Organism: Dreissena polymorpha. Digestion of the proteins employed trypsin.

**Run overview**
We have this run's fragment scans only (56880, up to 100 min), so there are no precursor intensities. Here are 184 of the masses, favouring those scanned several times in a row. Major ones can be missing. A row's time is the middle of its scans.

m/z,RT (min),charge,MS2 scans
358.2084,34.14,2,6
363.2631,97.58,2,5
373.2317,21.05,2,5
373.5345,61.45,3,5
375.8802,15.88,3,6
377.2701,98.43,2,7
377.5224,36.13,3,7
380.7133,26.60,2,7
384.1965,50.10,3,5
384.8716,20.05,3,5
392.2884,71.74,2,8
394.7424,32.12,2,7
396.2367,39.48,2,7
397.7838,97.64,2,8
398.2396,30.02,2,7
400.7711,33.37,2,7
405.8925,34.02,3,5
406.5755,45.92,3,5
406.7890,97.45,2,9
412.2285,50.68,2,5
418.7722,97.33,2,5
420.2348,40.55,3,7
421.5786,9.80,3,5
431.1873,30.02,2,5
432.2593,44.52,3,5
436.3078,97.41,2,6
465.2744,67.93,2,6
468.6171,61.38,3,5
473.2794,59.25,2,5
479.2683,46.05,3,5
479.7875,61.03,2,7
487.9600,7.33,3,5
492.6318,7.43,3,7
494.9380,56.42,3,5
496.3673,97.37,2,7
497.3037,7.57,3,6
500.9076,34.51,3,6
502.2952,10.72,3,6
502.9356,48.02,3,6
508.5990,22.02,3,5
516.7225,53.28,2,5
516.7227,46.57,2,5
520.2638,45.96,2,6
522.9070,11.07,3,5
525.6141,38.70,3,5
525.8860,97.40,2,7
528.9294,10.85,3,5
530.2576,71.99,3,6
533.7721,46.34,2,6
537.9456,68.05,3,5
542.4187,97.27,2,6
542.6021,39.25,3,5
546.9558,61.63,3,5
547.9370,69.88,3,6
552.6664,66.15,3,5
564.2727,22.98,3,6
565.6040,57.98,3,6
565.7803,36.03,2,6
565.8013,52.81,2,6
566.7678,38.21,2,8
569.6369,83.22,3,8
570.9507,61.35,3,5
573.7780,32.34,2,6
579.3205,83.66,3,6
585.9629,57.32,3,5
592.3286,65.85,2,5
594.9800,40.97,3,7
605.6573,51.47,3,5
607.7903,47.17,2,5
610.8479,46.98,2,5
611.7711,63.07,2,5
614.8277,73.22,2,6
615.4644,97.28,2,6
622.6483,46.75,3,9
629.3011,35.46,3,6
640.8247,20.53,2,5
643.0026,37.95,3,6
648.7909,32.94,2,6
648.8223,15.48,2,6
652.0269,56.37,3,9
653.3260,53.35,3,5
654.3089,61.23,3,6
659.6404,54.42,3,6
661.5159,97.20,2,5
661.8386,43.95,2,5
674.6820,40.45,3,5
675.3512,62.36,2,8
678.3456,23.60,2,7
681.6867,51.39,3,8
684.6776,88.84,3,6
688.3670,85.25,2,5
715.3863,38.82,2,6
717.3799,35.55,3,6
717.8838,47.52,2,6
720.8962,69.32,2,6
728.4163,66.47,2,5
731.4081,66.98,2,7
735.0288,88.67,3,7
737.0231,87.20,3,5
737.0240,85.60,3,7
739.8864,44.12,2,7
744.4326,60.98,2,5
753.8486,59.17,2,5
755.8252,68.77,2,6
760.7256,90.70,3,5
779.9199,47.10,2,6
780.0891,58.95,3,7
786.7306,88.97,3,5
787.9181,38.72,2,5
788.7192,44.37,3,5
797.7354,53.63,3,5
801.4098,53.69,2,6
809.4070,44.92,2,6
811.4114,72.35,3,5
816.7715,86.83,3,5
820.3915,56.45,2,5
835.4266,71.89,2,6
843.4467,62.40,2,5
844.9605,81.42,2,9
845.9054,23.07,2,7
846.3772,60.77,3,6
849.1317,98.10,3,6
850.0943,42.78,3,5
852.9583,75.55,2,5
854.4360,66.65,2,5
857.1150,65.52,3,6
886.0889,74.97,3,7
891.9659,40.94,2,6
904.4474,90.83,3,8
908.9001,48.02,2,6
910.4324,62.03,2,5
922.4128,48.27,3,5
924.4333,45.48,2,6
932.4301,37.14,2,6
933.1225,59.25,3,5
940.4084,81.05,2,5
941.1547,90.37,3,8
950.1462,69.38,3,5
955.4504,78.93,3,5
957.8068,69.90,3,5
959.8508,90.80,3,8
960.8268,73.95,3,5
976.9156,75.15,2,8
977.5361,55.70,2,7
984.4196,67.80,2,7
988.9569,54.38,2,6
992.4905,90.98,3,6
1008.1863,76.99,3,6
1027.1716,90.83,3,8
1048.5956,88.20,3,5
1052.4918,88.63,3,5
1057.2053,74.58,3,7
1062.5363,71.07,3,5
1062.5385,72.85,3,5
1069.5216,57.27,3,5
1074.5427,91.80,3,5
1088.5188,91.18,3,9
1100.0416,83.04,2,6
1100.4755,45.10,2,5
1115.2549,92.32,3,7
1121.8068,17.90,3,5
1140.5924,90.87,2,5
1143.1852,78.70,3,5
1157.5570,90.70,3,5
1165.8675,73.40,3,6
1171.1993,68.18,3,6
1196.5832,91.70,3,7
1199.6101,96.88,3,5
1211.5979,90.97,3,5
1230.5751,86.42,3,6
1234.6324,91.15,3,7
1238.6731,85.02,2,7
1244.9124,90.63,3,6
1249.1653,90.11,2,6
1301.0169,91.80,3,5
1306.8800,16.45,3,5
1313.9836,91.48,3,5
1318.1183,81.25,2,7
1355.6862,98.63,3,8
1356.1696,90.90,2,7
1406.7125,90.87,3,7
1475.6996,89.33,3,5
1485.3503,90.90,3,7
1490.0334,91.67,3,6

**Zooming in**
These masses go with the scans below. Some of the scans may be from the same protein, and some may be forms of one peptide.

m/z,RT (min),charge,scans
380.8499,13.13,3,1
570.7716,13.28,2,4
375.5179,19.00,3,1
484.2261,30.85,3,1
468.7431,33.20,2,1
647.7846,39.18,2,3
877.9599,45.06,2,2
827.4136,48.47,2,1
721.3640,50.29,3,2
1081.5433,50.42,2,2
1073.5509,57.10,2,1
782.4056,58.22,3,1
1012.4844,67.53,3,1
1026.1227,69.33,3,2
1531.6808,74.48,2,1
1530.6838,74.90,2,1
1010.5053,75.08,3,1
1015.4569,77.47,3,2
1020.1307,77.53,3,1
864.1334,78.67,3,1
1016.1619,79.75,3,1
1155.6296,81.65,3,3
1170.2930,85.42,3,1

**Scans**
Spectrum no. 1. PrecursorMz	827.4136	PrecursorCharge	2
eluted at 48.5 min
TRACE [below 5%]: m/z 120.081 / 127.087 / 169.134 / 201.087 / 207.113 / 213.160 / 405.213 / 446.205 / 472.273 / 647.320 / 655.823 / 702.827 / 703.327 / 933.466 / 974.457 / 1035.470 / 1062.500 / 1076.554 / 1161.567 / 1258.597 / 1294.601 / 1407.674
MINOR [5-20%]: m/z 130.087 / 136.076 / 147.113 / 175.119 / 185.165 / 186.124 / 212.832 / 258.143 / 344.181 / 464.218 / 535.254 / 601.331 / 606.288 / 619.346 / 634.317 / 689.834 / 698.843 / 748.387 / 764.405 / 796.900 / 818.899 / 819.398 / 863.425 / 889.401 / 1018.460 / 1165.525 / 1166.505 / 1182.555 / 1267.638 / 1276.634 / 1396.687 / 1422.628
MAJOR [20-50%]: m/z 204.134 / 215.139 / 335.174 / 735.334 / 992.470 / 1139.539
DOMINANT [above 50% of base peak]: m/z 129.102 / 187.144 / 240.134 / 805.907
Best match: [Carbamyl]-TIEKFEKEAAEMGK 85% / another sequence or form 15%
Source protein: Elongation factor 1-alpha (Q9U5V4)
Annotated peaks:
ion	m/z
imm. F	120.081
y1-H2O	129.102
y1-NH3	130.087
y1	147.113
y2-H2O	186.124
internal EA	201.087
y2	204.134
b2-H2O	240.134
b2	258.143
y3	335.174
internal EKF	405.213
y4-H2O	446.205
y4	464.218
y5	535.254
y6	606.288
y11++	634.317
y12-H2O++	689.834
y12++	698.843
y7	735.334
prec-NH3++	818.899
prec-NH3++ 13C	819.398
y8	863.425
y9-H2O	974.457
y9	992.470
y10	1139.539
y11	1267.638
y12	1396.687

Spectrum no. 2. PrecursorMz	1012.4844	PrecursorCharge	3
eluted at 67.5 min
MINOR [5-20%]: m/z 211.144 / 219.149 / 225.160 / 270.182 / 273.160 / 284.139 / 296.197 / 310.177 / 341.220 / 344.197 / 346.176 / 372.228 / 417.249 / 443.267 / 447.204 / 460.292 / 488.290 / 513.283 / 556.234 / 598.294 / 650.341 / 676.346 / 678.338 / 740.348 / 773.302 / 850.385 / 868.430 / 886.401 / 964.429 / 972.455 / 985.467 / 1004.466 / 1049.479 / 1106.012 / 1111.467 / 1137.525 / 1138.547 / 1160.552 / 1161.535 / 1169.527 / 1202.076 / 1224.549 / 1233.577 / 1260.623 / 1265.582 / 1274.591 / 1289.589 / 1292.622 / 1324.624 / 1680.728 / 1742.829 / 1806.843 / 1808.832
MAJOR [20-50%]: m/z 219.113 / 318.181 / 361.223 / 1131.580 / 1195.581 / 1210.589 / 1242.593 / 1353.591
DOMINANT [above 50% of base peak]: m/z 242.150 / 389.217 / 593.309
Best match: AVAFVPISGWHGDNM[Oxidation]IEPTEKM[Oxidation]PWYK 90%
Source protein: Elongation factor 1-alpha (Q9U5V4)
Annotated peaks:
ion	m/z
b3	242.150
y2	310.177
internal VAF	318.181
internal FVP	344.197
a4	361.223
b4	389.217
internal VAFV	417.249
internal PWY	447.204
a5	460.292
b5	488.290
y4	593.309
y9++	598.294
y5-CH4SO	676.346
internal PISGWH	678.338
y5	740.348
y6	868.430
y16-CH4SO++	972.455
y16++	1004.466
y9-CH4SO	1131.580
y19-CH4SO++	1137.525
y19++	1169.527
y9	1195.581
y21-CH4SO++	1242.593
y10-CH4SO	1260.623
y21-H2O++	1265.582
y21++	1274.591
y10	1324.624
y15-CH4SO	1806.843

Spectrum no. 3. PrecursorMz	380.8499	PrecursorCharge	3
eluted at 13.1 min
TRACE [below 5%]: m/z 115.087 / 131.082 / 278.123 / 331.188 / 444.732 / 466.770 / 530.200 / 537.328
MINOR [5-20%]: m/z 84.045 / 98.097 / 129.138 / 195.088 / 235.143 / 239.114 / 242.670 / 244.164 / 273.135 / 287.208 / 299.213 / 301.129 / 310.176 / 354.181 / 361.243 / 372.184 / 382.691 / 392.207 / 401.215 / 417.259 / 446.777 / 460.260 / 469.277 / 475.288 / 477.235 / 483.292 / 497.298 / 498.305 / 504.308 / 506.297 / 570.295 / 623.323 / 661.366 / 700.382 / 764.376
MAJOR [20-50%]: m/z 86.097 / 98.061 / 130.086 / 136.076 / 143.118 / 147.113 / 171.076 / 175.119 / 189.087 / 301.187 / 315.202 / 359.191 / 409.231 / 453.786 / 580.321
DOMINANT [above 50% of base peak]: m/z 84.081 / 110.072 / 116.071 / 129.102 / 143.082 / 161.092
Best match: STSTGHM[Oxidation]IYK 99%
Source protein: Elongation factor 1-alpha (Q9U5V4)
Annotated peaks:
ion	m/z
imm. K-NH3	84.081
imm. L/I	86.097
imm. H	110.072
y1-H2O	129.102
y1-NH3	130.086
imm. Y	136.076
y1	147.113
a2	161.092
b2-H2O	171.076
b2	189.087
y2	310.176
y5++	354.181
y6++	382.691
y4-CH4SO	506.297
y4	570.295
y6-CH4SO	700.382
y6	764.376

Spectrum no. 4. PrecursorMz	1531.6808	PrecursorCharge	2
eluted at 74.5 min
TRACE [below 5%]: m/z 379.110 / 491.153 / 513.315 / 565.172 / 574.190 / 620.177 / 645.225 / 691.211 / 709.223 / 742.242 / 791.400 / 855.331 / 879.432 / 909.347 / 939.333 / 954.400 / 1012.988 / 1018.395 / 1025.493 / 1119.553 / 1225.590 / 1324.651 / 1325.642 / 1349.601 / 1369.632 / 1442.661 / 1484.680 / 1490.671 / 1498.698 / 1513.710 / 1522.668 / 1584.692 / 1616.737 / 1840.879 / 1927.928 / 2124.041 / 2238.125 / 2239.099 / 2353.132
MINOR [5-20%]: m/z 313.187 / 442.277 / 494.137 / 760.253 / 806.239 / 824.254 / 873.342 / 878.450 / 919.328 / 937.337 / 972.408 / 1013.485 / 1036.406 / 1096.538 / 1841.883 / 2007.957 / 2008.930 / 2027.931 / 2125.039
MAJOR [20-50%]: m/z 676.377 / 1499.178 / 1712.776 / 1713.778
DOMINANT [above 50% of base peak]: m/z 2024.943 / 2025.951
Best match: SGDAC[Carbamidomethyl]M[Oxidation]ADLVPSKPMC[Carbamidomethyl]VEAFSDYAPLGR isolated at M+2 99%
Source protein: a variant or close relative of Elongation factor 1-alpha (Q9U5V4)
Annotated peaks:
ion	m/z
internal PSK	313.187
internal AC[Carbamidomethyl]M[Oxidation]	379.110
y4	442.277
b5	491.153
internal DAC[Carbamidomethyl]M[Oxidation]	494.137
y5	513.315
b6-CH4SO	574.190
b6-H2O	620.177
b7-CH4SO	645.225
y6	676.377
b7-H2O	691.211
b7	709.223
b8-CH4SO	760.253
y7	791.400
b8-H2O	806.239
b8	824.254
b9-CH4SO	873.342
y8	878.450
a9	909.347
b9-H2O	919.328
b9	937.337
b10-CH4SO	972.408
y18++	1012.988
y18++ 13C	1013.485
b10-H2O	1018.395
y9	1025.493
b10	1036.406
y10	1096.538
y11	1225.590
y12	1324.651
y13	1484.680
y15	1712.776
y15 13C	1713.778
y16	1840.879
y16 13C	1841.883
y17	1927.928
y18-NH3	2007.957
y18	2024.943
y18 13C	2025.951
y19	2124.041
y19 13C	2125.039

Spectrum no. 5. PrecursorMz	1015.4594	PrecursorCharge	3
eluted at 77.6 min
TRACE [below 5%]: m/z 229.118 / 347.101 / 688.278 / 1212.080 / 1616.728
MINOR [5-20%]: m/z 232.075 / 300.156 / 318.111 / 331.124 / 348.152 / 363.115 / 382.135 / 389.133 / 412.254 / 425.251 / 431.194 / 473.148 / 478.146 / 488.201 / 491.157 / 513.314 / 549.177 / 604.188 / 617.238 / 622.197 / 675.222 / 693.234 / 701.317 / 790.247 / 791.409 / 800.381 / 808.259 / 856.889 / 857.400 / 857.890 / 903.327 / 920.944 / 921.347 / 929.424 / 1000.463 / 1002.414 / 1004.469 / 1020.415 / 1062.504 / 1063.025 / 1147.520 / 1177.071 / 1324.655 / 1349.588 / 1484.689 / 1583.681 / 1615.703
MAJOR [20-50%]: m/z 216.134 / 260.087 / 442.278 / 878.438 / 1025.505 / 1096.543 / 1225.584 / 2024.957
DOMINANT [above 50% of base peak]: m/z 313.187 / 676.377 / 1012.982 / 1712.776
Best match: SGDAC[Carbamidomethyl]MADLVPSKPMC[Carbamidomethyl]VEAFSDYAPLGR 99%
Source protein: a variant or close relative of Elongation factor 1-alpha (Q9U5V4)
Annotated peaks:
ion	m/z
internal SK	216.134
internal DL	229.118
internal AC[Carbamidomethyl]	232.075
b3	260.087
internal ADL	300.156
internal PSK	313.187
internal MAD	318.111
b4	331.124
internal DAC[Carbamidomethyl]	347.101
internal EAF	348.152
internal AC[Carbamidomethyl]M	363.115
internal PMC[Carbamidomethyl]	389.133
internal VPSK	412.254
y4-NH3	425.251
internal MADL	431.194
y4	442.278
b5-H2O	473.148
internal DAC[Carbamidomethyl]M	478.146
internal PMC[Carbamidomethyl]V	488.201
b5	491.157
y5	513.314
b6-H2O	604.188
internal PMC[Carbamidomethyl]VE	617.238
b6	622.197
b7-H2O	675.222
y6	676.377
internal PMC[Carbamidomethyl]VEA	688.278
b7	693.234
b8-H2O	790.247
y7	791.409
b8	808.259
y15++	856.889
y8	878.438
b9-H2O	903.327
y16++	920.944
b9	921.347
y18-NH3++	1004.469
y18++	1012.982
b10	1020.415
y9	1025.505
y10	1096.543
y22++	1212.080
y11	1225.584
y12	1324.655
y13	1484.689
y15	1712.776
y18	2024.957

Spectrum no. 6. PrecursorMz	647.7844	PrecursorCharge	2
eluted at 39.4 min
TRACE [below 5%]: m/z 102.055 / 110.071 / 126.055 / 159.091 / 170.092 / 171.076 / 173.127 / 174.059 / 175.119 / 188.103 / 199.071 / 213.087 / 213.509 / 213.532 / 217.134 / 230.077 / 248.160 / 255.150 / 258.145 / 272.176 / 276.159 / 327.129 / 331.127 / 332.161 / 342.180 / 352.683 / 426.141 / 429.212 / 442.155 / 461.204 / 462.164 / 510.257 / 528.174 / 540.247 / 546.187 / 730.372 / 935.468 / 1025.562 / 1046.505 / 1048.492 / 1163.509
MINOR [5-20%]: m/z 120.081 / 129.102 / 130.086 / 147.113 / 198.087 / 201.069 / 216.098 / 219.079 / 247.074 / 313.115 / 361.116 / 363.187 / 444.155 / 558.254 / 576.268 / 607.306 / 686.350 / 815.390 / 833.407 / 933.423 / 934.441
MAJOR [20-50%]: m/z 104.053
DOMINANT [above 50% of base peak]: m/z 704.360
Best match: MDNTEPPFSEK 99%
Source protein: Elongation factor 1-alpha (Q9U5V4)
Annotated peaks:
ion	m/z
imm. E	102.055
imm. M	104.053
imm. F	120.081
y1-H2O	129.102
y1-NH3	130.086
y1	147.113
internal NT-CO	188.103
internal NT-H2O	198.087
internal NT	216.098
a2	219.079
internal DN	230.077
b2	247.074
y2-H2O	258.145
y2	276.159
internal DNT-H2O	313.115
internal DNT	331.127
internal PFS	332.161
internal PPF	342.180
y6++	352.683
b3	361.116
y3	363.187
internal PPFS	429.212
b4-H2O	444.155
internal PFSE	461.204
b4	462.164
y4	510.257
internal PPFSE	558.254
y5	607.306
y6-H2O	686.350
y6	704.360
y7-H2O	815.390
y7	833.407
y8	934.441
y9	1048.492
y10	1163.509

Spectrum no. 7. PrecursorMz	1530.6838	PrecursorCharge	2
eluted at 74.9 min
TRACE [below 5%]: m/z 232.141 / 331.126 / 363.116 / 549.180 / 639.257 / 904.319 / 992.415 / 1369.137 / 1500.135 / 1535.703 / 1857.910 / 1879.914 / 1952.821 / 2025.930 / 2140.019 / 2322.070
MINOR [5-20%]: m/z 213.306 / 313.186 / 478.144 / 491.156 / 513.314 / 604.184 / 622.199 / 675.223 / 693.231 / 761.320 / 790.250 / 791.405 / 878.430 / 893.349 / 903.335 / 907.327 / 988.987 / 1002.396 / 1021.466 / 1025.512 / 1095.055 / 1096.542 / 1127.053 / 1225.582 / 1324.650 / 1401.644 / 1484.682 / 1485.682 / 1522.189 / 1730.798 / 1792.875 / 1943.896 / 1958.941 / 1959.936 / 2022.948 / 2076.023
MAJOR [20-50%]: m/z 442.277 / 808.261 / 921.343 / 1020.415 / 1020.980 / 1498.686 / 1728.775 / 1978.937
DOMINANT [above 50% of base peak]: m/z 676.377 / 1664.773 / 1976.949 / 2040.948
Against scan 5, this peptide measures about 16.00 Da heavier. The peaks in common include that scan's y6, y7, y8, y9, y10, y11, y12 and y13. Moved by the same mass, divided by the ion's charge: that scan's y15 to 1728.775, y18 to 2040.948, y18++ to 1020.980.
Best match: SGDAC[Carbamidomethyl]MADLVPSKPM[Oxidation]C[Carbamidomethyl]VEAFSDYAPLGR 99%
Source protein: a variant or close relative of Elongation factor 1-alpha (Q9U5V4)
Annotated peaks:
ion	m/z
y2	232.141
internal PSK	313.186
b4	331.126
internal AC[Carbamidomethyl]M	363.116
y4	442.277
internal DAC[Carbamidomethyl]M	478.144
b5	491.156
y5	513.314
b6-H2O	604.184
b6	622.199
b7-H2O	675.223
y6	676.377
b7	693.231
b8-H2O	790.250
y7	791.405
b8	808.261
y8	878.430
a9	893.349
b9-H2O	903.335
b9	921.343
y18-CH4SO++	988.987
a10	992.415
b10-H2O	1002.396
b10	1020.415
y18++	1020.980
y9	1025.512
y20-CH4SO++	1095.055
y10	1096.542
y20++	1127.053
y11	1225.582
y12	1324.650
y13	1484.682
y13 13C	1485.682
prec-CH4SO++	1498.686
y15-CH4SO	1664.773
y15	1728.775
y16-CH4SO	1792.875
y17	1943.896
y18-CH4SO	1976.949
y18-H2O	2022.948
y18	2040.948
y19-CH4SO	2076.023
y19	2140.019

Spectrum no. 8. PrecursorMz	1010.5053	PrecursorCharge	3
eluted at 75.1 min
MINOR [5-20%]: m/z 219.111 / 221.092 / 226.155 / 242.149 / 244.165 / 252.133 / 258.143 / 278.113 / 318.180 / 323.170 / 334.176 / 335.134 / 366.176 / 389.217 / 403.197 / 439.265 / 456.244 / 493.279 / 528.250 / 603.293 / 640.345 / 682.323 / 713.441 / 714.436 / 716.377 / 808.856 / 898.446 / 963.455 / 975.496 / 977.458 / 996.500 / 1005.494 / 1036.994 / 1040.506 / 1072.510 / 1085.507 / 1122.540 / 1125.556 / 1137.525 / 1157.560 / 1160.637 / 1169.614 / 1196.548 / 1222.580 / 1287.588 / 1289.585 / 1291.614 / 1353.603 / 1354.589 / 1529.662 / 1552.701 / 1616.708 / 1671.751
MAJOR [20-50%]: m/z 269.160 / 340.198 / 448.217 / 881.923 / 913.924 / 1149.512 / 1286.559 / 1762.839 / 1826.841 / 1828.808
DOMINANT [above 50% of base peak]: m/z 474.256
Best match: IGYNPK[Carbamyl]AVAFVPISGWHGDNM[Oxidation]IEPTEK 90%
Source protein: Elongation factor 1-alpha (Q9U5V4)
Annotated peaks:
ion	m/z
internal AF	219.111
internal GY	221.092
internal AVA	242.149
y2-H2O	258.143
internal PK[Carbamyl]	269.160
internal YN	278.113
internal VAF	318.180
b3	334.176
internal GYN	335.134
internal PK[Carbamyl]A	340.198
internal AVAF	389.217
internal PK[Carbamyl]AV	439.265
b4	448.217
y4-H2O	456.244
y4	474.256
b5-NH3	528.250
y5	603.293
b6	716.377
y14++	808.856
y16-CH4SO++	881.923
y16++	913.924
y17++	963.455
y8	977.458
y18++	1036.994
y19-CH4SO++	1040.506
y19++	1072.510
y10-CH4SO	1085.507
y10	1149.512
b21++	1157.560
y11	1286.559
y13	1529.662
y14-CH4SO	1552.701
y14	1616.708
y16-CH4SO	1762.839
y16	1826.841

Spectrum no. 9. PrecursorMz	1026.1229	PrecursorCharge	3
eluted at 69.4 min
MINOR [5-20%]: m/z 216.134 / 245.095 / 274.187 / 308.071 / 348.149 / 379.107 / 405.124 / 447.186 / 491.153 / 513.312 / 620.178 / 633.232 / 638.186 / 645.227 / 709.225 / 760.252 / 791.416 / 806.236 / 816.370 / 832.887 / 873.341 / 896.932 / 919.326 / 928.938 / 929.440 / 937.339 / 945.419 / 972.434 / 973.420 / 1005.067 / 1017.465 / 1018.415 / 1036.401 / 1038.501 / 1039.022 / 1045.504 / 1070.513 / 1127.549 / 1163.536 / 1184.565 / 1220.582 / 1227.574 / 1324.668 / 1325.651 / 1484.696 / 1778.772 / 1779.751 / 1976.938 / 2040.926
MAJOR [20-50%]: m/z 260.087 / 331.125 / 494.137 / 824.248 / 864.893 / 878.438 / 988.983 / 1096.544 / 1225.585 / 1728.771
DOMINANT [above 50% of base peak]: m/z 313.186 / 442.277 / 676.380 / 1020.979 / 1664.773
Relative to scan 7, this peptide measures about 15.99 Da heavier. Shared peaks include scan 7's y8, y10, y11, y12, y13, y15, y18 and y18++. Moved by the same mass: that scan's b6 to 638.186, b7 to 709.225, b8 to 824.248, b9 to 937.339, b10 to 1036.401.
Best match: SGDAC[Carbamidomethyl]M[Oxidation]ADLVPSKPM[Oxidation]C[Carbamidomethyl]VEAFSDYAPLGR 99%
Source protein: a variant or close relative of Elongation factor 1-alpha (Q9U5V4)
Annotated peaks:
ion	m/z
internal SK	216.134
internal PM[Oxidation]	245.095
b3	260.087
internal C[Carbamidomethyl]M[Oxidation]	308.071
internal PSK	313.186
b4	331.125
internal PM[Oxidation]C[Carbamidomethyl]	405.124
y4	442.277
internal DYAP	447.186
b5	491.153
internal DAC[Carbamidomethyl]M[Oxidation]	494.137
y5	513.312
b6-H2O	620.178
b6	638.186
b7-CH4SO	645.227
y6	676.380
b7	709.225
b8-CH4SO	760.252
y7	791.416
b8-H2O	806.236
y14++	816.370
b8	824.248
y15-CH4SO++	832.887
y15++	864.893
b9-CH4SO	873.341
y8	878.438
y16-CH4SO++	896.932
b9-H2O	919.326
y16++	928.938
y16++ 13C	929.440
b9	937.339
y17++	972.434
y18-CH4SO++	988.983
b10-H2O	1018.415
y18++	1020.979
b10	1036.401
y19++	1070.513
y10	1096.544
y21++	1184.565
y11	1225.585
y12	1324.668
y13	1484.696
y15-CH4SO	1664.773
y15	1728.771
y18	2040.926

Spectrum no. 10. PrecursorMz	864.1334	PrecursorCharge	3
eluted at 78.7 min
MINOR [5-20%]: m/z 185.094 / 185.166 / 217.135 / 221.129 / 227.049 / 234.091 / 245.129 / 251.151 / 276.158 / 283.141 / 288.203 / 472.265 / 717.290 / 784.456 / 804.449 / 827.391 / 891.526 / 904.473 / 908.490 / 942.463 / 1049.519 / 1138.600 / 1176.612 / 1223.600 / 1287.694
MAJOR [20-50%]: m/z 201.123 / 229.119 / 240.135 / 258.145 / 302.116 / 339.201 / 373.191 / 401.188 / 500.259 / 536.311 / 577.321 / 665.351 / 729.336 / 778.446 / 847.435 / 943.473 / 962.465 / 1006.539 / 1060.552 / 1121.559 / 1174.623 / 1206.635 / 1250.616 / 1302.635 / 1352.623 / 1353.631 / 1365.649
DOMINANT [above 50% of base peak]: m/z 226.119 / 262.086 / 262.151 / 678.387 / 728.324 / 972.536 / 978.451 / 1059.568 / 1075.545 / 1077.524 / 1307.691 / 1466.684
Best match: VETGILK[Carbamyl]PGM[Oxidation]VVTFSPANITTEVK 40% / another sequence or form 60%
Source protein: Elongation factor 1-alpha (Q9U5V4), if the peptide is right
Annotated peaks:
ion	m/z
a2	201.123
b2	229.119
y5	577.321
b7	784.456
y7	804.449
y9	972.536
y10	1059.568
y11	1206.635
y12	1307.691

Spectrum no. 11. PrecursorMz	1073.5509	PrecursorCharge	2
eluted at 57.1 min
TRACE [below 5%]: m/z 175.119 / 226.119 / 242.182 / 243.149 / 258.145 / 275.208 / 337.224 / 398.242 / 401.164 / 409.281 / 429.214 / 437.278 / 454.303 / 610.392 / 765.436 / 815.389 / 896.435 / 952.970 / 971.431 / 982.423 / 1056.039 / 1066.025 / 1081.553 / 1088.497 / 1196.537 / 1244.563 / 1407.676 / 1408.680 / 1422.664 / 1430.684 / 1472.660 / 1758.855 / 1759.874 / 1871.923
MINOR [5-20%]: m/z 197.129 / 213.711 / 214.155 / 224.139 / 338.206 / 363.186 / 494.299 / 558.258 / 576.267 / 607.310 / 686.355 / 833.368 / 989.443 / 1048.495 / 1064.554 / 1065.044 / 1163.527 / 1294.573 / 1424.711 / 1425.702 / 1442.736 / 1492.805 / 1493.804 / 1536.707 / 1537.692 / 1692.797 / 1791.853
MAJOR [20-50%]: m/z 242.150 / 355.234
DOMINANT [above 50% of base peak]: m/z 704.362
Relative to scan 6, the neutral mass is about 851.53 Da heavier. Shared peaks include scan 6's y3, y5, y6, y9 and y10.
Best match: QLIVGVNKMDNTEPPFSEK 99%
Source protein: Elongation factor 1-alpha (Q9U5V4)
Annotated peaks:
ion	m/z
a2	214.155
b2-H2O	224.139
b2	242.150
y2-H2O	258.145
b3-H2O	337.224
b3-NH3	338.206
b3	355.234
y3	363.186
internal PPFS	429.214
b4-NH3	437.278
b4	454.303
b5-NH3	494.299
internal PPFSE	558.258
y5	607.310
b6	610.392
y6-H2O	686.355
y6	704.362
y7-H2O	815.389
y16++	896.435
y17++	952.970
y9	1048.495
prec-H2O++	1064.554
prec-NH3++	1065.044
y10	1163.527
y11	1294.573
y12	1422.664
b13-H2O	1424.711
b13-NH3	1425.702
b13	1442.736
y13	1536.707
y15	1692.797
y16	1791.853

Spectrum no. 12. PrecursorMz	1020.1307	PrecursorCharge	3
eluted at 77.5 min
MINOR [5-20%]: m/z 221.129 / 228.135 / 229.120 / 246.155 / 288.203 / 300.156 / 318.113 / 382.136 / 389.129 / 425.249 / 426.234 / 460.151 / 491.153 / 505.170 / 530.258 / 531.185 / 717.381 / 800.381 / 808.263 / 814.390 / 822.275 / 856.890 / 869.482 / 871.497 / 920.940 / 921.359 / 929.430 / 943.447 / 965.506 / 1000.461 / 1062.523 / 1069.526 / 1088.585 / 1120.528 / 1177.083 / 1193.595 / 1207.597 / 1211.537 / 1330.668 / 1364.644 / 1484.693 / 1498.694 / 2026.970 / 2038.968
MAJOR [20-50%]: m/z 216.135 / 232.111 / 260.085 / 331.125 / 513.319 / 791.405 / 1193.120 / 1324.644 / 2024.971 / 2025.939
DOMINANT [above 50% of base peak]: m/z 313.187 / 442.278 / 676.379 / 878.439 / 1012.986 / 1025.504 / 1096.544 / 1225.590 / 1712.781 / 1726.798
Against scan 5, the neutral mass is about 14.01 Da heavier. Recurring here: scan 5's y11, y12, y13, y15, y15++, y16++, y18 and y18++. Moved by the same mass: scan 5's b5 to 505.170, b8 to 822.275.
Best match: SGDAC[Propionamide]MADLVPSKPMC[Carbamidomethyl]VEAFSDYAPLGR 90%
Source protein: a variant or close relative of Elongation factor 1-alpha (Q9U5V4)
Annotated peaks:
ion	m/z
internal SK	216.135
internal DL	229.120
b3	260.085
internal ADL	300.156
internal PSK	313.187
internal MAD	318.113
b4	331.125
internal PMC[Carbamidomethyl]	389.129
y4-NH3	425.249
y4	442.278
b5	505.170
y5	513.319
y6	676.379
y7	791.405
b8	822.275
y15++	856.890
y8	878.439
y16++	920.940
y18++	1012.986
y9	1025.504
y19++	1062.523
y10	1096.544
y11-H2O	1207.597
y11	1225.590
y12	1324.644
y24++	1364.644
y13	1484.693
y15	1712.781
y18	2024.971

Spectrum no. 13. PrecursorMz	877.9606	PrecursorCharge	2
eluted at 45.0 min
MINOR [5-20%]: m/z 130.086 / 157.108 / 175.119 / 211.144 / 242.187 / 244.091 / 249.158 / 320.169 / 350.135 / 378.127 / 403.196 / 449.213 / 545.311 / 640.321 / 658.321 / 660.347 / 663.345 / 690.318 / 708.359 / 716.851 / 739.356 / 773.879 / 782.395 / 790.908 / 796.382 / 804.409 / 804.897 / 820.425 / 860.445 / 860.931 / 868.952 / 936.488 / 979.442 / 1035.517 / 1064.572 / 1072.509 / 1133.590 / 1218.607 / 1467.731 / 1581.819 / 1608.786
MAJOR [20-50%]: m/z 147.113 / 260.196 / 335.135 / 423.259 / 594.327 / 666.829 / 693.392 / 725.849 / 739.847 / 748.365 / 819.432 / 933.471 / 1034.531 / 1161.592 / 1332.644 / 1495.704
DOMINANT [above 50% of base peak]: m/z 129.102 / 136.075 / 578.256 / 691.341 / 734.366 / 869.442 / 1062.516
Best match: RYEEIKNEVGNYIK 99%
Source protein: Elongation factor 1-alpha (Q9U5V4)
Annotated peaks:
ion	m/z
y1-H2O	129.102
y1-NH3	130.086
imm. Y	136.075
y1	147.113
y2-H2O	242.187
internal NE	244.091
y2	260.196
b2	320.169
internal GNY	335.135
y3	423.259
b3	449.213
b4	578.256
y5	594.327
b11-NH3++	658.321
a5	663.345
b11++	666.829
b5	691.341
y6	693.392
b12-H2O++	739.356
b12-NH3++	739.847
b12++	748.365
y13-H2O++	790.908
b13-NH3++	796.382
y7-H2O	804.409
b13++	804.897
b6	819.432
prec-H2O++	868.952
prec-NH3++	869.442
b7	933.471
y8	936.488
b8	1062.516
y9	1064.572
a9	1133.590
b9	1161.592
b10	1218.607
b11	1332.644
b12	1495.704
b13	1608.786

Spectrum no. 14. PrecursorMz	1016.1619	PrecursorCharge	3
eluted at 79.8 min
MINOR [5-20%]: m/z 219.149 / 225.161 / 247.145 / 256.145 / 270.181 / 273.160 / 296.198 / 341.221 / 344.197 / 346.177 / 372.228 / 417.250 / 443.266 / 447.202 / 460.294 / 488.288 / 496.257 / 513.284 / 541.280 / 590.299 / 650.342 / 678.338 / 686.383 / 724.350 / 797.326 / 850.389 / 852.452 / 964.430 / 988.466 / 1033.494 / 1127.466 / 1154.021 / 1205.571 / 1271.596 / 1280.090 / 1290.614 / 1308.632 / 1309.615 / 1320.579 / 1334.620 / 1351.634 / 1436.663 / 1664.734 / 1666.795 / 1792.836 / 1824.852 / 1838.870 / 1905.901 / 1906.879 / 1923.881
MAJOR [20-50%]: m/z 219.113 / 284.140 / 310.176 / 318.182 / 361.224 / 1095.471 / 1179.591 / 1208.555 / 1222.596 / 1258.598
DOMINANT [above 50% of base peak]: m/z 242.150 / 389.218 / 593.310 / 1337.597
Best match: unidentified

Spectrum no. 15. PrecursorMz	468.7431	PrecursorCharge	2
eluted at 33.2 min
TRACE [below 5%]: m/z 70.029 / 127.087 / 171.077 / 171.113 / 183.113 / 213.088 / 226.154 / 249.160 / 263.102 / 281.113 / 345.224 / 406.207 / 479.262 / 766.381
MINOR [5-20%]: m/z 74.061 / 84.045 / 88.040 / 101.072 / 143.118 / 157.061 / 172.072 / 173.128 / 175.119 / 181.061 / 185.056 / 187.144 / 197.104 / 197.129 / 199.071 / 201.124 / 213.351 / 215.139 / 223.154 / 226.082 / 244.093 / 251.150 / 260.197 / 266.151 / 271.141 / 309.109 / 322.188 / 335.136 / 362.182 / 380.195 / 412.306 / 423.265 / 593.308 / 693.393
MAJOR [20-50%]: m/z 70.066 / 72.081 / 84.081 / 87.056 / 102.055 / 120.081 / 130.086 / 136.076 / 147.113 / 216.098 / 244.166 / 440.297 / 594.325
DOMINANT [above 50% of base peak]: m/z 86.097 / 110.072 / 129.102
Against scan 13, this peptide measures about 818.43 Da lighter. Shared peaks include that scan's y1, y2, y3, y5 and y6.
Best match: NEVGNYIK 99%
Source protein: Elongation factor 1-alpha (Q9U5V4)
Annotated peaks:
ion	m/z
imm. V	72.081
imm. E-H2O	84.045
imm. K-NH3	84.081
imm. L/I	86.097
a1	87.056
imm. E	102.055
y1-H2O	129.102
y1-NH3	130.086
imm. Y	136.076
y1	147.113
a2	216.098
b2-H2O	226.082
b2	244.093
y2	260.197
internal VGN	271.141
internal GNY	335.136
y3	423.265
y5	594.325
y6	693.393

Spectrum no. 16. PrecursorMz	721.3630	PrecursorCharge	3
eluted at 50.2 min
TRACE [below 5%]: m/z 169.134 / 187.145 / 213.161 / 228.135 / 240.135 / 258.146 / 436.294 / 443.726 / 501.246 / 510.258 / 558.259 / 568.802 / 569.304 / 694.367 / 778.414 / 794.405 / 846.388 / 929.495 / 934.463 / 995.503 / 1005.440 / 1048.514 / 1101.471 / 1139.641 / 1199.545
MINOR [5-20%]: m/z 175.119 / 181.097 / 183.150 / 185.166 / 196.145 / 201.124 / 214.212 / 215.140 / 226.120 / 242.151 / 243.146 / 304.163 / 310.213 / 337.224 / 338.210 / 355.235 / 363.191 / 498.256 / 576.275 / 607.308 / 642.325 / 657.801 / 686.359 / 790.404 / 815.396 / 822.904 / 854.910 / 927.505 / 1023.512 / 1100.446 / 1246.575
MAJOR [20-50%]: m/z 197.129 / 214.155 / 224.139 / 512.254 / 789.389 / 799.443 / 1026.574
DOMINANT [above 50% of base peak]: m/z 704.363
Compared with scan 11, this peptide measures about 15.98 Da heavier. Shared peaks include scan 11's b2, b3, y3, y5, y6 and y9.
Best match: QLIVGVNKM[Oxidation]DNTEPPFSEK 99%
Source protein: Elongation factor 1-alpha (Q9U5V4)
Annotated peaks:
ion	m/z
internal IV-CO	185.166
internal IV	213.161
a2	214.155
b2-H2O	224.139
b2	242.151
internal NK	243.146
y2-H2O	258.146
y5++	304.163
b3-H2O	337.224
b3-NH3	338.210
b3	355.235
y3	363.191
b4-H2O	436.294
y4	510.258
internal PPFSE	558.259
y5	607.308
y6-H2O	686.359
y6	704.363
y7-H2O	815.396
y15-CH4SO++	822.904
y15-NH3++	846.388
y15++	854.910
y8	934.463
y9	1048.514
y11-CH4SO	1246.575

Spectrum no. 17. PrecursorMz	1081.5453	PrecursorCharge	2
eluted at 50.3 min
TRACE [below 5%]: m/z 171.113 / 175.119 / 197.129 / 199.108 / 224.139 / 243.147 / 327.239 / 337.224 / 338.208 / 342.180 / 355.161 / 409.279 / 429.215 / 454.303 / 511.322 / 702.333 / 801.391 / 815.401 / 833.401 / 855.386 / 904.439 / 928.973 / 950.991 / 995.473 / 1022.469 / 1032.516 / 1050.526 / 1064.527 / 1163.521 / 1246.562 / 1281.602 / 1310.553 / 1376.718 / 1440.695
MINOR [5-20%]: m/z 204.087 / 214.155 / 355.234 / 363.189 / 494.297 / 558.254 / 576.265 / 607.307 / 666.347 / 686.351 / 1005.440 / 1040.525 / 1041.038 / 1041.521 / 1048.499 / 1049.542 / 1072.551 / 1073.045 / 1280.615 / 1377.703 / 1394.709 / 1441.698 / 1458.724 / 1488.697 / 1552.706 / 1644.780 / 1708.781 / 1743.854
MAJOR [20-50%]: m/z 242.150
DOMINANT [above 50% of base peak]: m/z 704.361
The same neutral mass as scan 16, in a different charge state and at about the same time. Shared peaks include that scan's b2, b3, y3, y5, y6 and y9.
Best match: QLIVGVNKM[Oxidation]DNTEPPFSEK 99%
Source protein: Elongation factor 1-alpha (Q9U5V4)
Annotated peaks:
ion	m/z
a2	214.155
b2-H2O	224.139
b2	242.150
internal NK	243.147
a3	327.239
b3-H2O	337.224
b3-NH3	338.208
internal PPF	342.180
b3	355.234
y3	363.189
internal PPFS	429.215
b4	454.303
b5-NH3	494.297
b5	511.322
internal PPFSE	558.254
y5	607.307
y6-H2O	686.351
y6	704.361
y7-H2O	815.401
y7	833.401
y16++	904.439
y9	1048.499
prec-CH4SO++	1049.542
prec-H2O++	1072.551
prec-H2O++ 13C	1073.045
y10	1163.521
y11-CH4SO	1246.562
y11	1310.553
b13-NH3	1441.698
b13	1458.724
y13-CH4SO	1488.697
y13	1552.706
y15-CH4SO	1644.780
y15	1708.781
y16-CH4SO	1743.854

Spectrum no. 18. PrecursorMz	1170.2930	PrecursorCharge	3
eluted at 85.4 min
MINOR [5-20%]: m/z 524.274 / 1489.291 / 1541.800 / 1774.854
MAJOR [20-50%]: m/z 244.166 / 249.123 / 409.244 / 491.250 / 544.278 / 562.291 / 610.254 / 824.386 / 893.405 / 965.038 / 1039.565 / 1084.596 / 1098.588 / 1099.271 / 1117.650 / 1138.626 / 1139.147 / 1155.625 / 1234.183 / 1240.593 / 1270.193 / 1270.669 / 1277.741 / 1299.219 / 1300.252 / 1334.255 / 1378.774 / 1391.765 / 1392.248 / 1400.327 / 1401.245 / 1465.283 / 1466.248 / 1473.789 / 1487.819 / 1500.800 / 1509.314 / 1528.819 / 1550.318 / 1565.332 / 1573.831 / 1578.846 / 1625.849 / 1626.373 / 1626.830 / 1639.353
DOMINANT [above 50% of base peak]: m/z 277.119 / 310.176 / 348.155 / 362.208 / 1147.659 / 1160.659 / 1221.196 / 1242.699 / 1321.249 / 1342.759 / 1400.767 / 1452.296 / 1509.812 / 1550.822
Best match: no peptide assigned

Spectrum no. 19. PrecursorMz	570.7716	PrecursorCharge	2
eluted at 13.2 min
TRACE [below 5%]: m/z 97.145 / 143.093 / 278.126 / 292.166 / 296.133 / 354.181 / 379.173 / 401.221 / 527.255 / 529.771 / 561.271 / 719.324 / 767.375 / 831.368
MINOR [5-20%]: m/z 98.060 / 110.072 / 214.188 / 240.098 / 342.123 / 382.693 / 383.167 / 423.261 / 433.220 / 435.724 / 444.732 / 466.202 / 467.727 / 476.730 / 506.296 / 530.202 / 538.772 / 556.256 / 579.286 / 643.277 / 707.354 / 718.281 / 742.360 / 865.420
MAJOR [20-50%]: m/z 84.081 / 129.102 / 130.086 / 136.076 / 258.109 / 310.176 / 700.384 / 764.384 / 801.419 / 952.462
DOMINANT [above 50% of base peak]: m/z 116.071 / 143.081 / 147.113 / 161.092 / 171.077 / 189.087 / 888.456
The same neutral mass as scan 3, in a different charge state and at about the same time. Recurring here: scan 3's b2, y1, y2, y5++, y6 and y6++.
Best match: STSTGHM[Oxidation]IYK 99%
Source protein: Elongation factor 1-alpha (Q9U5V4)
Annotated peaks:
ion	m/z
imm. K-NH3	84.081
imm. H	110.072
y1-H2O	129.102
y1-NH3	130.086
imm. Y	136.076
y1	147.113
a2	161.092
b2-H2O	171.077
b2	189.087
b3-H2O	258.109
internal TGH-H2O	278.126
y2-H2O	292.166
internal TGH	296.133
y2	310.176
internal GHM[Oxidation]	342.123
y5++	354.181
y6++	382.693
internal STGH	383.167
y3	423.261
y7++	433.220
y8-CH4SO++	444.732
y8-H2O++	467.727
y8++	476.730
y4-CH4SO	506.296
y9++	527.255
prec-CH4SO++	538.772
y5	707.354
b7	718.281
y6	764.384
b8	831.368
y7	865.420
y8-CH4SO	888.456
y8	952.462

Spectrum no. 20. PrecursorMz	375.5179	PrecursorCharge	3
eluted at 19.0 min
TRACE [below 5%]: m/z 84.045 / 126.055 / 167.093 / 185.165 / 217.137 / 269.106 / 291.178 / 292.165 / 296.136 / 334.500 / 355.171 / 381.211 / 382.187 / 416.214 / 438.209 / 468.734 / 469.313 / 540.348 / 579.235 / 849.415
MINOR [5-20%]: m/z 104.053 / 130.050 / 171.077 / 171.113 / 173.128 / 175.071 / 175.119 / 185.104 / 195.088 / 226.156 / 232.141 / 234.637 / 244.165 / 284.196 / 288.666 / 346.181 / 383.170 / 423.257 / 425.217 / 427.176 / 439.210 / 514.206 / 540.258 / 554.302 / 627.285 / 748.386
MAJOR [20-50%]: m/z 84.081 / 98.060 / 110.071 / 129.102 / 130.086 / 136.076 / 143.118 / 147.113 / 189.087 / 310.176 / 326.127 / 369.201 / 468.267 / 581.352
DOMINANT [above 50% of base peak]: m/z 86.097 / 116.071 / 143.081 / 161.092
Against scan 3, the neutral mass is about 16.00 Da lighter. Shared peaks include scan 3's b2, y1 and y2. Moved by the same mass, divided by the ion's charge: that scan's y4 to 554.302, y5++ to 346.181, y6 to 748.386.
Best match: STSTGHMIYK 99%
Source protein: Elongation factor 1-alpha (Q9U5V4)
Annotated peaks:
ion	m/z
imm. K-NH3	84.081
imm. L/I	86.097
imm. M	104.053
imm. H	110.071
y1-H2O	129.102
y1-NH3	130.086
imm. Y	136.076
y1	147.113
a2	161.092
b2-H2O	171.077
b2	189.087
y2-H2O	292.165
internal TGH	296.136
y2	310.176
internal GHM	326.127
y5++	346.181
y7-H2O++	416.214
y3	423.257
y7++	425.217
internal TGHM	427.176
internal GHMI	439.210
y8++	468.734
y4	554.302
y6	748.386
y7	849.415

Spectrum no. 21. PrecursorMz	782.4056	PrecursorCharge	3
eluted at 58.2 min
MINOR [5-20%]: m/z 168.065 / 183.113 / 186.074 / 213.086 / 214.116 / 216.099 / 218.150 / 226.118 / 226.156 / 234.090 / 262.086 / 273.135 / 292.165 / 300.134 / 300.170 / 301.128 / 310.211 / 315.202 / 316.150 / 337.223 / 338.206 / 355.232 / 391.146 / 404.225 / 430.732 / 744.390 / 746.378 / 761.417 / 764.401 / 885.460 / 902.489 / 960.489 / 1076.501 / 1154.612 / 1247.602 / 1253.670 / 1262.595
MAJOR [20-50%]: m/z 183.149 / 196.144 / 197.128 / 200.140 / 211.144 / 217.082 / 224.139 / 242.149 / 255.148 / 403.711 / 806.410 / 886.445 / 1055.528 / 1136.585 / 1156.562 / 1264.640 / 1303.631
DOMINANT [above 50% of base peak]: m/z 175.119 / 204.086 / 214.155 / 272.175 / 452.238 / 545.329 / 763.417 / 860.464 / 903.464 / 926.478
Best match: QLIVGVNKMDNTEPPFSEK[Carbamyl]R 40% / another sequence or form 60%
Source protein: Elongation factor 1-alpha (Q9U5V4), if the peptide is right
Annotated peaks:
ion	m/z
y1	175.119
a2	214.155
b2-H2O	224.139
b2	242.149
y4-NH3++	273.135
b3-H2O	337.223
b3-NH3	338.206
b3	355.232
y6++	403.711
y7++	452.238
y6	806.410
y7-H2O	885.460
y7-NH3	886.445
y7	903.464
y10	1247.602

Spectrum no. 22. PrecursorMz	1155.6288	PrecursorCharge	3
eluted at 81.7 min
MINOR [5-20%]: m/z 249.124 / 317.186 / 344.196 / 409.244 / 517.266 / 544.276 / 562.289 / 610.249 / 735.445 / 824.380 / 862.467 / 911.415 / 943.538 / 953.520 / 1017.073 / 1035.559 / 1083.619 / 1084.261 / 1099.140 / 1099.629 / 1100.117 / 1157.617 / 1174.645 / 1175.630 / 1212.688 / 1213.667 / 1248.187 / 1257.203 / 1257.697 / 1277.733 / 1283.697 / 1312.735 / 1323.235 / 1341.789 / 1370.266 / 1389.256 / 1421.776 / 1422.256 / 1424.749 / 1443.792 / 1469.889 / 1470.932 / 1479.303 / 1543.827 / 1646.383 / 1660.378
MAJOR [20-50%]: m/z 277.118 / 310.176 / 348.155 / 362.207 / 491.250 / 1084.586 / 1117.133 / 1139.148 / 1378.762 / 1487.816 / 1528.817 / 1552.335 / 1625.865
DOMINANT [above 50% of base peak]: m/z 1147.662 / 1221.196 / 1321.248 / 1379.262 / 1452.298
Best match: TLFEAFDSIFPPTRPFEKPLRLPLQDVYK 99%
Source protein: Elongation factor 1-alpha (Q9U5V4)
Annotated peaks:
ion	m/z
internal FE-CO	249.124
internal FE	277.118
y2	310.176
b3-H2O	344.196
internal FEA	348.155
b3	362.207
y3	409.244
b4	491.250
b5-H2O	544.276
b5	562.289
y12++	735.445
b7	824.380
y7	862.467
b8	911.415
y19-NH3++	1139.148
y19++	1147.662
y20++	1221.196
y21++	1277.733
y22-NH3++	1312.735
y22++	1321.248
y11	1341.789
y23++	1378.762
y23++ 13C	1379.262
y24-NH3++	1443.792
y24++	1452.298
y12	1469.889
y25-NH3++	1479.303
y25++	1487.816
b26++	1528.817
y26-NH3++	1543.827
y26++	1552.335
y27++	1625.865

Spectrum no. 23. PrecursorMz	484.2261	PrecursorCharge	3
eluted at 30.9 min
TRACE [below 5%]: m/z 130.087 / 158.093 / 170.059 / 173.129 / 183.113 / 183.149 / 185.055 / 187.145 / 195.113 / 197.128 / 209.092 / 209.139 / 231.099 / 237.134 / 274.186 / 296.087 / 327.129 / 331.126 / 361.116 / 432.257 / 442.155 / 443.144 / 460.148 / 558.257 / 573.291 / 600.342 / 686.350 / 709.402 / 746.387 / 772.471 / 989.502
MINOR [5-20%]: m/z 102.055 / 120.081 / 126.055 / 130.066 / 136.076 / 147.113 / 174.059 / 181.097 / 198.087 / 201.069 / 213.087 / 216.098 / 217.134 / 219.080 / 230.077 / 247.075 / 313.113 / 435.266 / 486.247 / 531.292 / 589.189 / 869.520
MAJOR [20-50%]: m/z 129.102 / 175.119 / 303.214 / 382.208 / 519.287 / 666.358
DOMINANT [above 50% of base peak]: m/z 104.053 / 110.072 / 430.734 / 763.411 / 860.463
Relative to scan 6, the neutral mass is about 156.10 Da heavier. Recurring here: scan 6's b2 and b3. Moved by the same mass: that scan's y1 to 303.214 (y2 here), y2 to 432.257 (y3 here), y3 to 519.287 (y4 here), y4 to 666.358 (y5 here), y5 to 763.411 (y6 here).
Best match: MDNTEPPFSEKR 99%
Source protein: Elongation factor 1-alpha (Q9U5V4)
Annotated peaks:
ion	m/z
imm. E	102.055
imm. M	104.053
imm. F	120.081
y1-NH3	158.093
y1	175.119
internal PP	195.113
internal NT-H2O	198.087
internal TE-H2O	213.087
internal NT	216.098
a2	219.080
internal DN	230.077
internal TE	231.099
b2	247.075
y2	303.214
internal DNT-H2O	313.113
internal DNT	331.126
b3	361.116
y6++	382.208
y7++	430.734
y3	432.257
y8-H2O++	486.247
y4	519.287
internal PPFSE	558.257
y5	666.358
internal PPFSEK	686.350
y6-NH3	746.387
y6	763.411
y7	860.463
y8	989.502

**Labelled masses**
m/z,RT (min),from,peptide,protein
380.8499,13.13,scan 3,STSTGHM[Oxidation]IYK,Elongation factor 1-alpha (Q9U5V4)
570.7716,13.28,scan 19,STSTGHM[Oxidation]IYK,Elongation factor 1-alpha (Q9U5V4)
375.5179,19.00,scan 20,STSTGHMIYK,Elongation factor 1-alpha (Q9U5V4)
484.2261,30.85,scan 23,MDNTEPPFSEKR,Elongation factor 1-alpha (Q9U5V4)
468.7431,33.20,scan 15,NEVGNYIK,Elongation factor 1-alpha (Q9U5V4)
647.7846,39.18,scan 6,MDNTEPPFSEK,Elongation factor 1-alpha (Q9U5V4)
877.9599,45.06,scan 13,RYEEIKNEVGNYIK,Elongation factor 1-alpha (Q9U5V4)
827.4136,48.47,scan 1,[Carbamyl]-TIEKFEKEAAEMGK,Elongation factor 1-alpha (Q9U5V4)
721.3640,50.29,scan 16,QLIVGVNKM[Oxidation]DNTEPPFSEK,Elongation factor 1-alpha (Q9U5V4)
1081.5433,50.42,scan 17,QLIVGVNKM[Oxidation]DNTEPPFSEK,Elongation factor 1-alpha (Q9U5V4)
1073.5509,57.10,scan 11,QLIVGVNKMDNTEPPFSEK,Elongation factor 1-alpha (Q9U5V4)
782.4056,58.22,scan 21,QLIVGVNKMDNTEPPFSEK[Carbamyl]R (only a guess),"Elongation factor 1-alpha (Q9U5V4), if the peptide is right"
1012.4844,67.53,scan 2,AVAFVPISGWHGDNM[Oxidation]IEPTEKM[Oxidation]PWYK,Elongation factor 1-alpha (Q9U5V4)
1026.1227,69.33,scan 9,SGDAC[Carbamidomethyl]M[Oxidation]ADLVPSKPM[Oxidation]C[Carbamidomethyl]VEAFSDYAPLGR,a variant or close relative of Elongation factor 1-alpha (Q9U5V4)
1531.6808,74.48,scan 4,SGDAC[Carbamidomethyl]M[Oxidation]ADLVPSKPMC[Carbamidomethyl]VEAFSDYAPLGR isolated at M+2,a variant or close relative of Elongation factor 1-alpha (Q9U5V4)
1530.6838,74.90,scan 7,SGDAC[Carbamidomethyl]MADLVPSKPM[Oxidation]C[Carbamidomethyl]VEAFSDYAPLGR,a variant or close relative of Elongation factor 1-alpha (Q9U5V4)
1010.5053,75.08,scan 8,IGYNPK[Carbamyl]AVAFVPISGWHGDNM[Oxidation]IEPTEK,Elongation factor 1-alpha (Q9U5V4)
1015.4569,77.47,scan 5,SGDAC[Carbamidomethyl]MADLVPSKPMC[Carbamidomethyl]VEAFSDYAPLGR,a variant or close relative of Elongation factor 1-alpha (Q9U5V4)
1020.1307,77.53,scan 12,SGDAC[Propionamide]MADLVPSKPMC[Carbamidomethyl]VEAFSDYAPLGR,a variant or close relative of Elongation factor 1-alpha (Q9U5V4)
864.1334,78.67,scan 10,VETGILK[Carbamyl]PGM[Oxidation]VVTFSPANITTEVK (only a guess),"Elongation factor 1-alpha (Q9U5V4), if the peptide is right"
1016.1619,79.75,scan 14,unlabelled,-
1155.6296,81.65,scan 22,TLFEAFDSIFPPTRPFEKPLRLPLQDVYK,Elongation factor 1-alpha (Q9U5V4)
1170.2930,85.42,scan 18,unlabelled,-

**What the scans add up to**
- Scans 1, 2, 3, 4, 5, 6, 7, 8, 9, 11, 12, 13, 15, 16, 17, 19, 20, 22 and 23: 11 peptides of Elongation factor 1-alpha (Q9U5V4) or of its close relatives. Scans 10 and 21 may belong here too.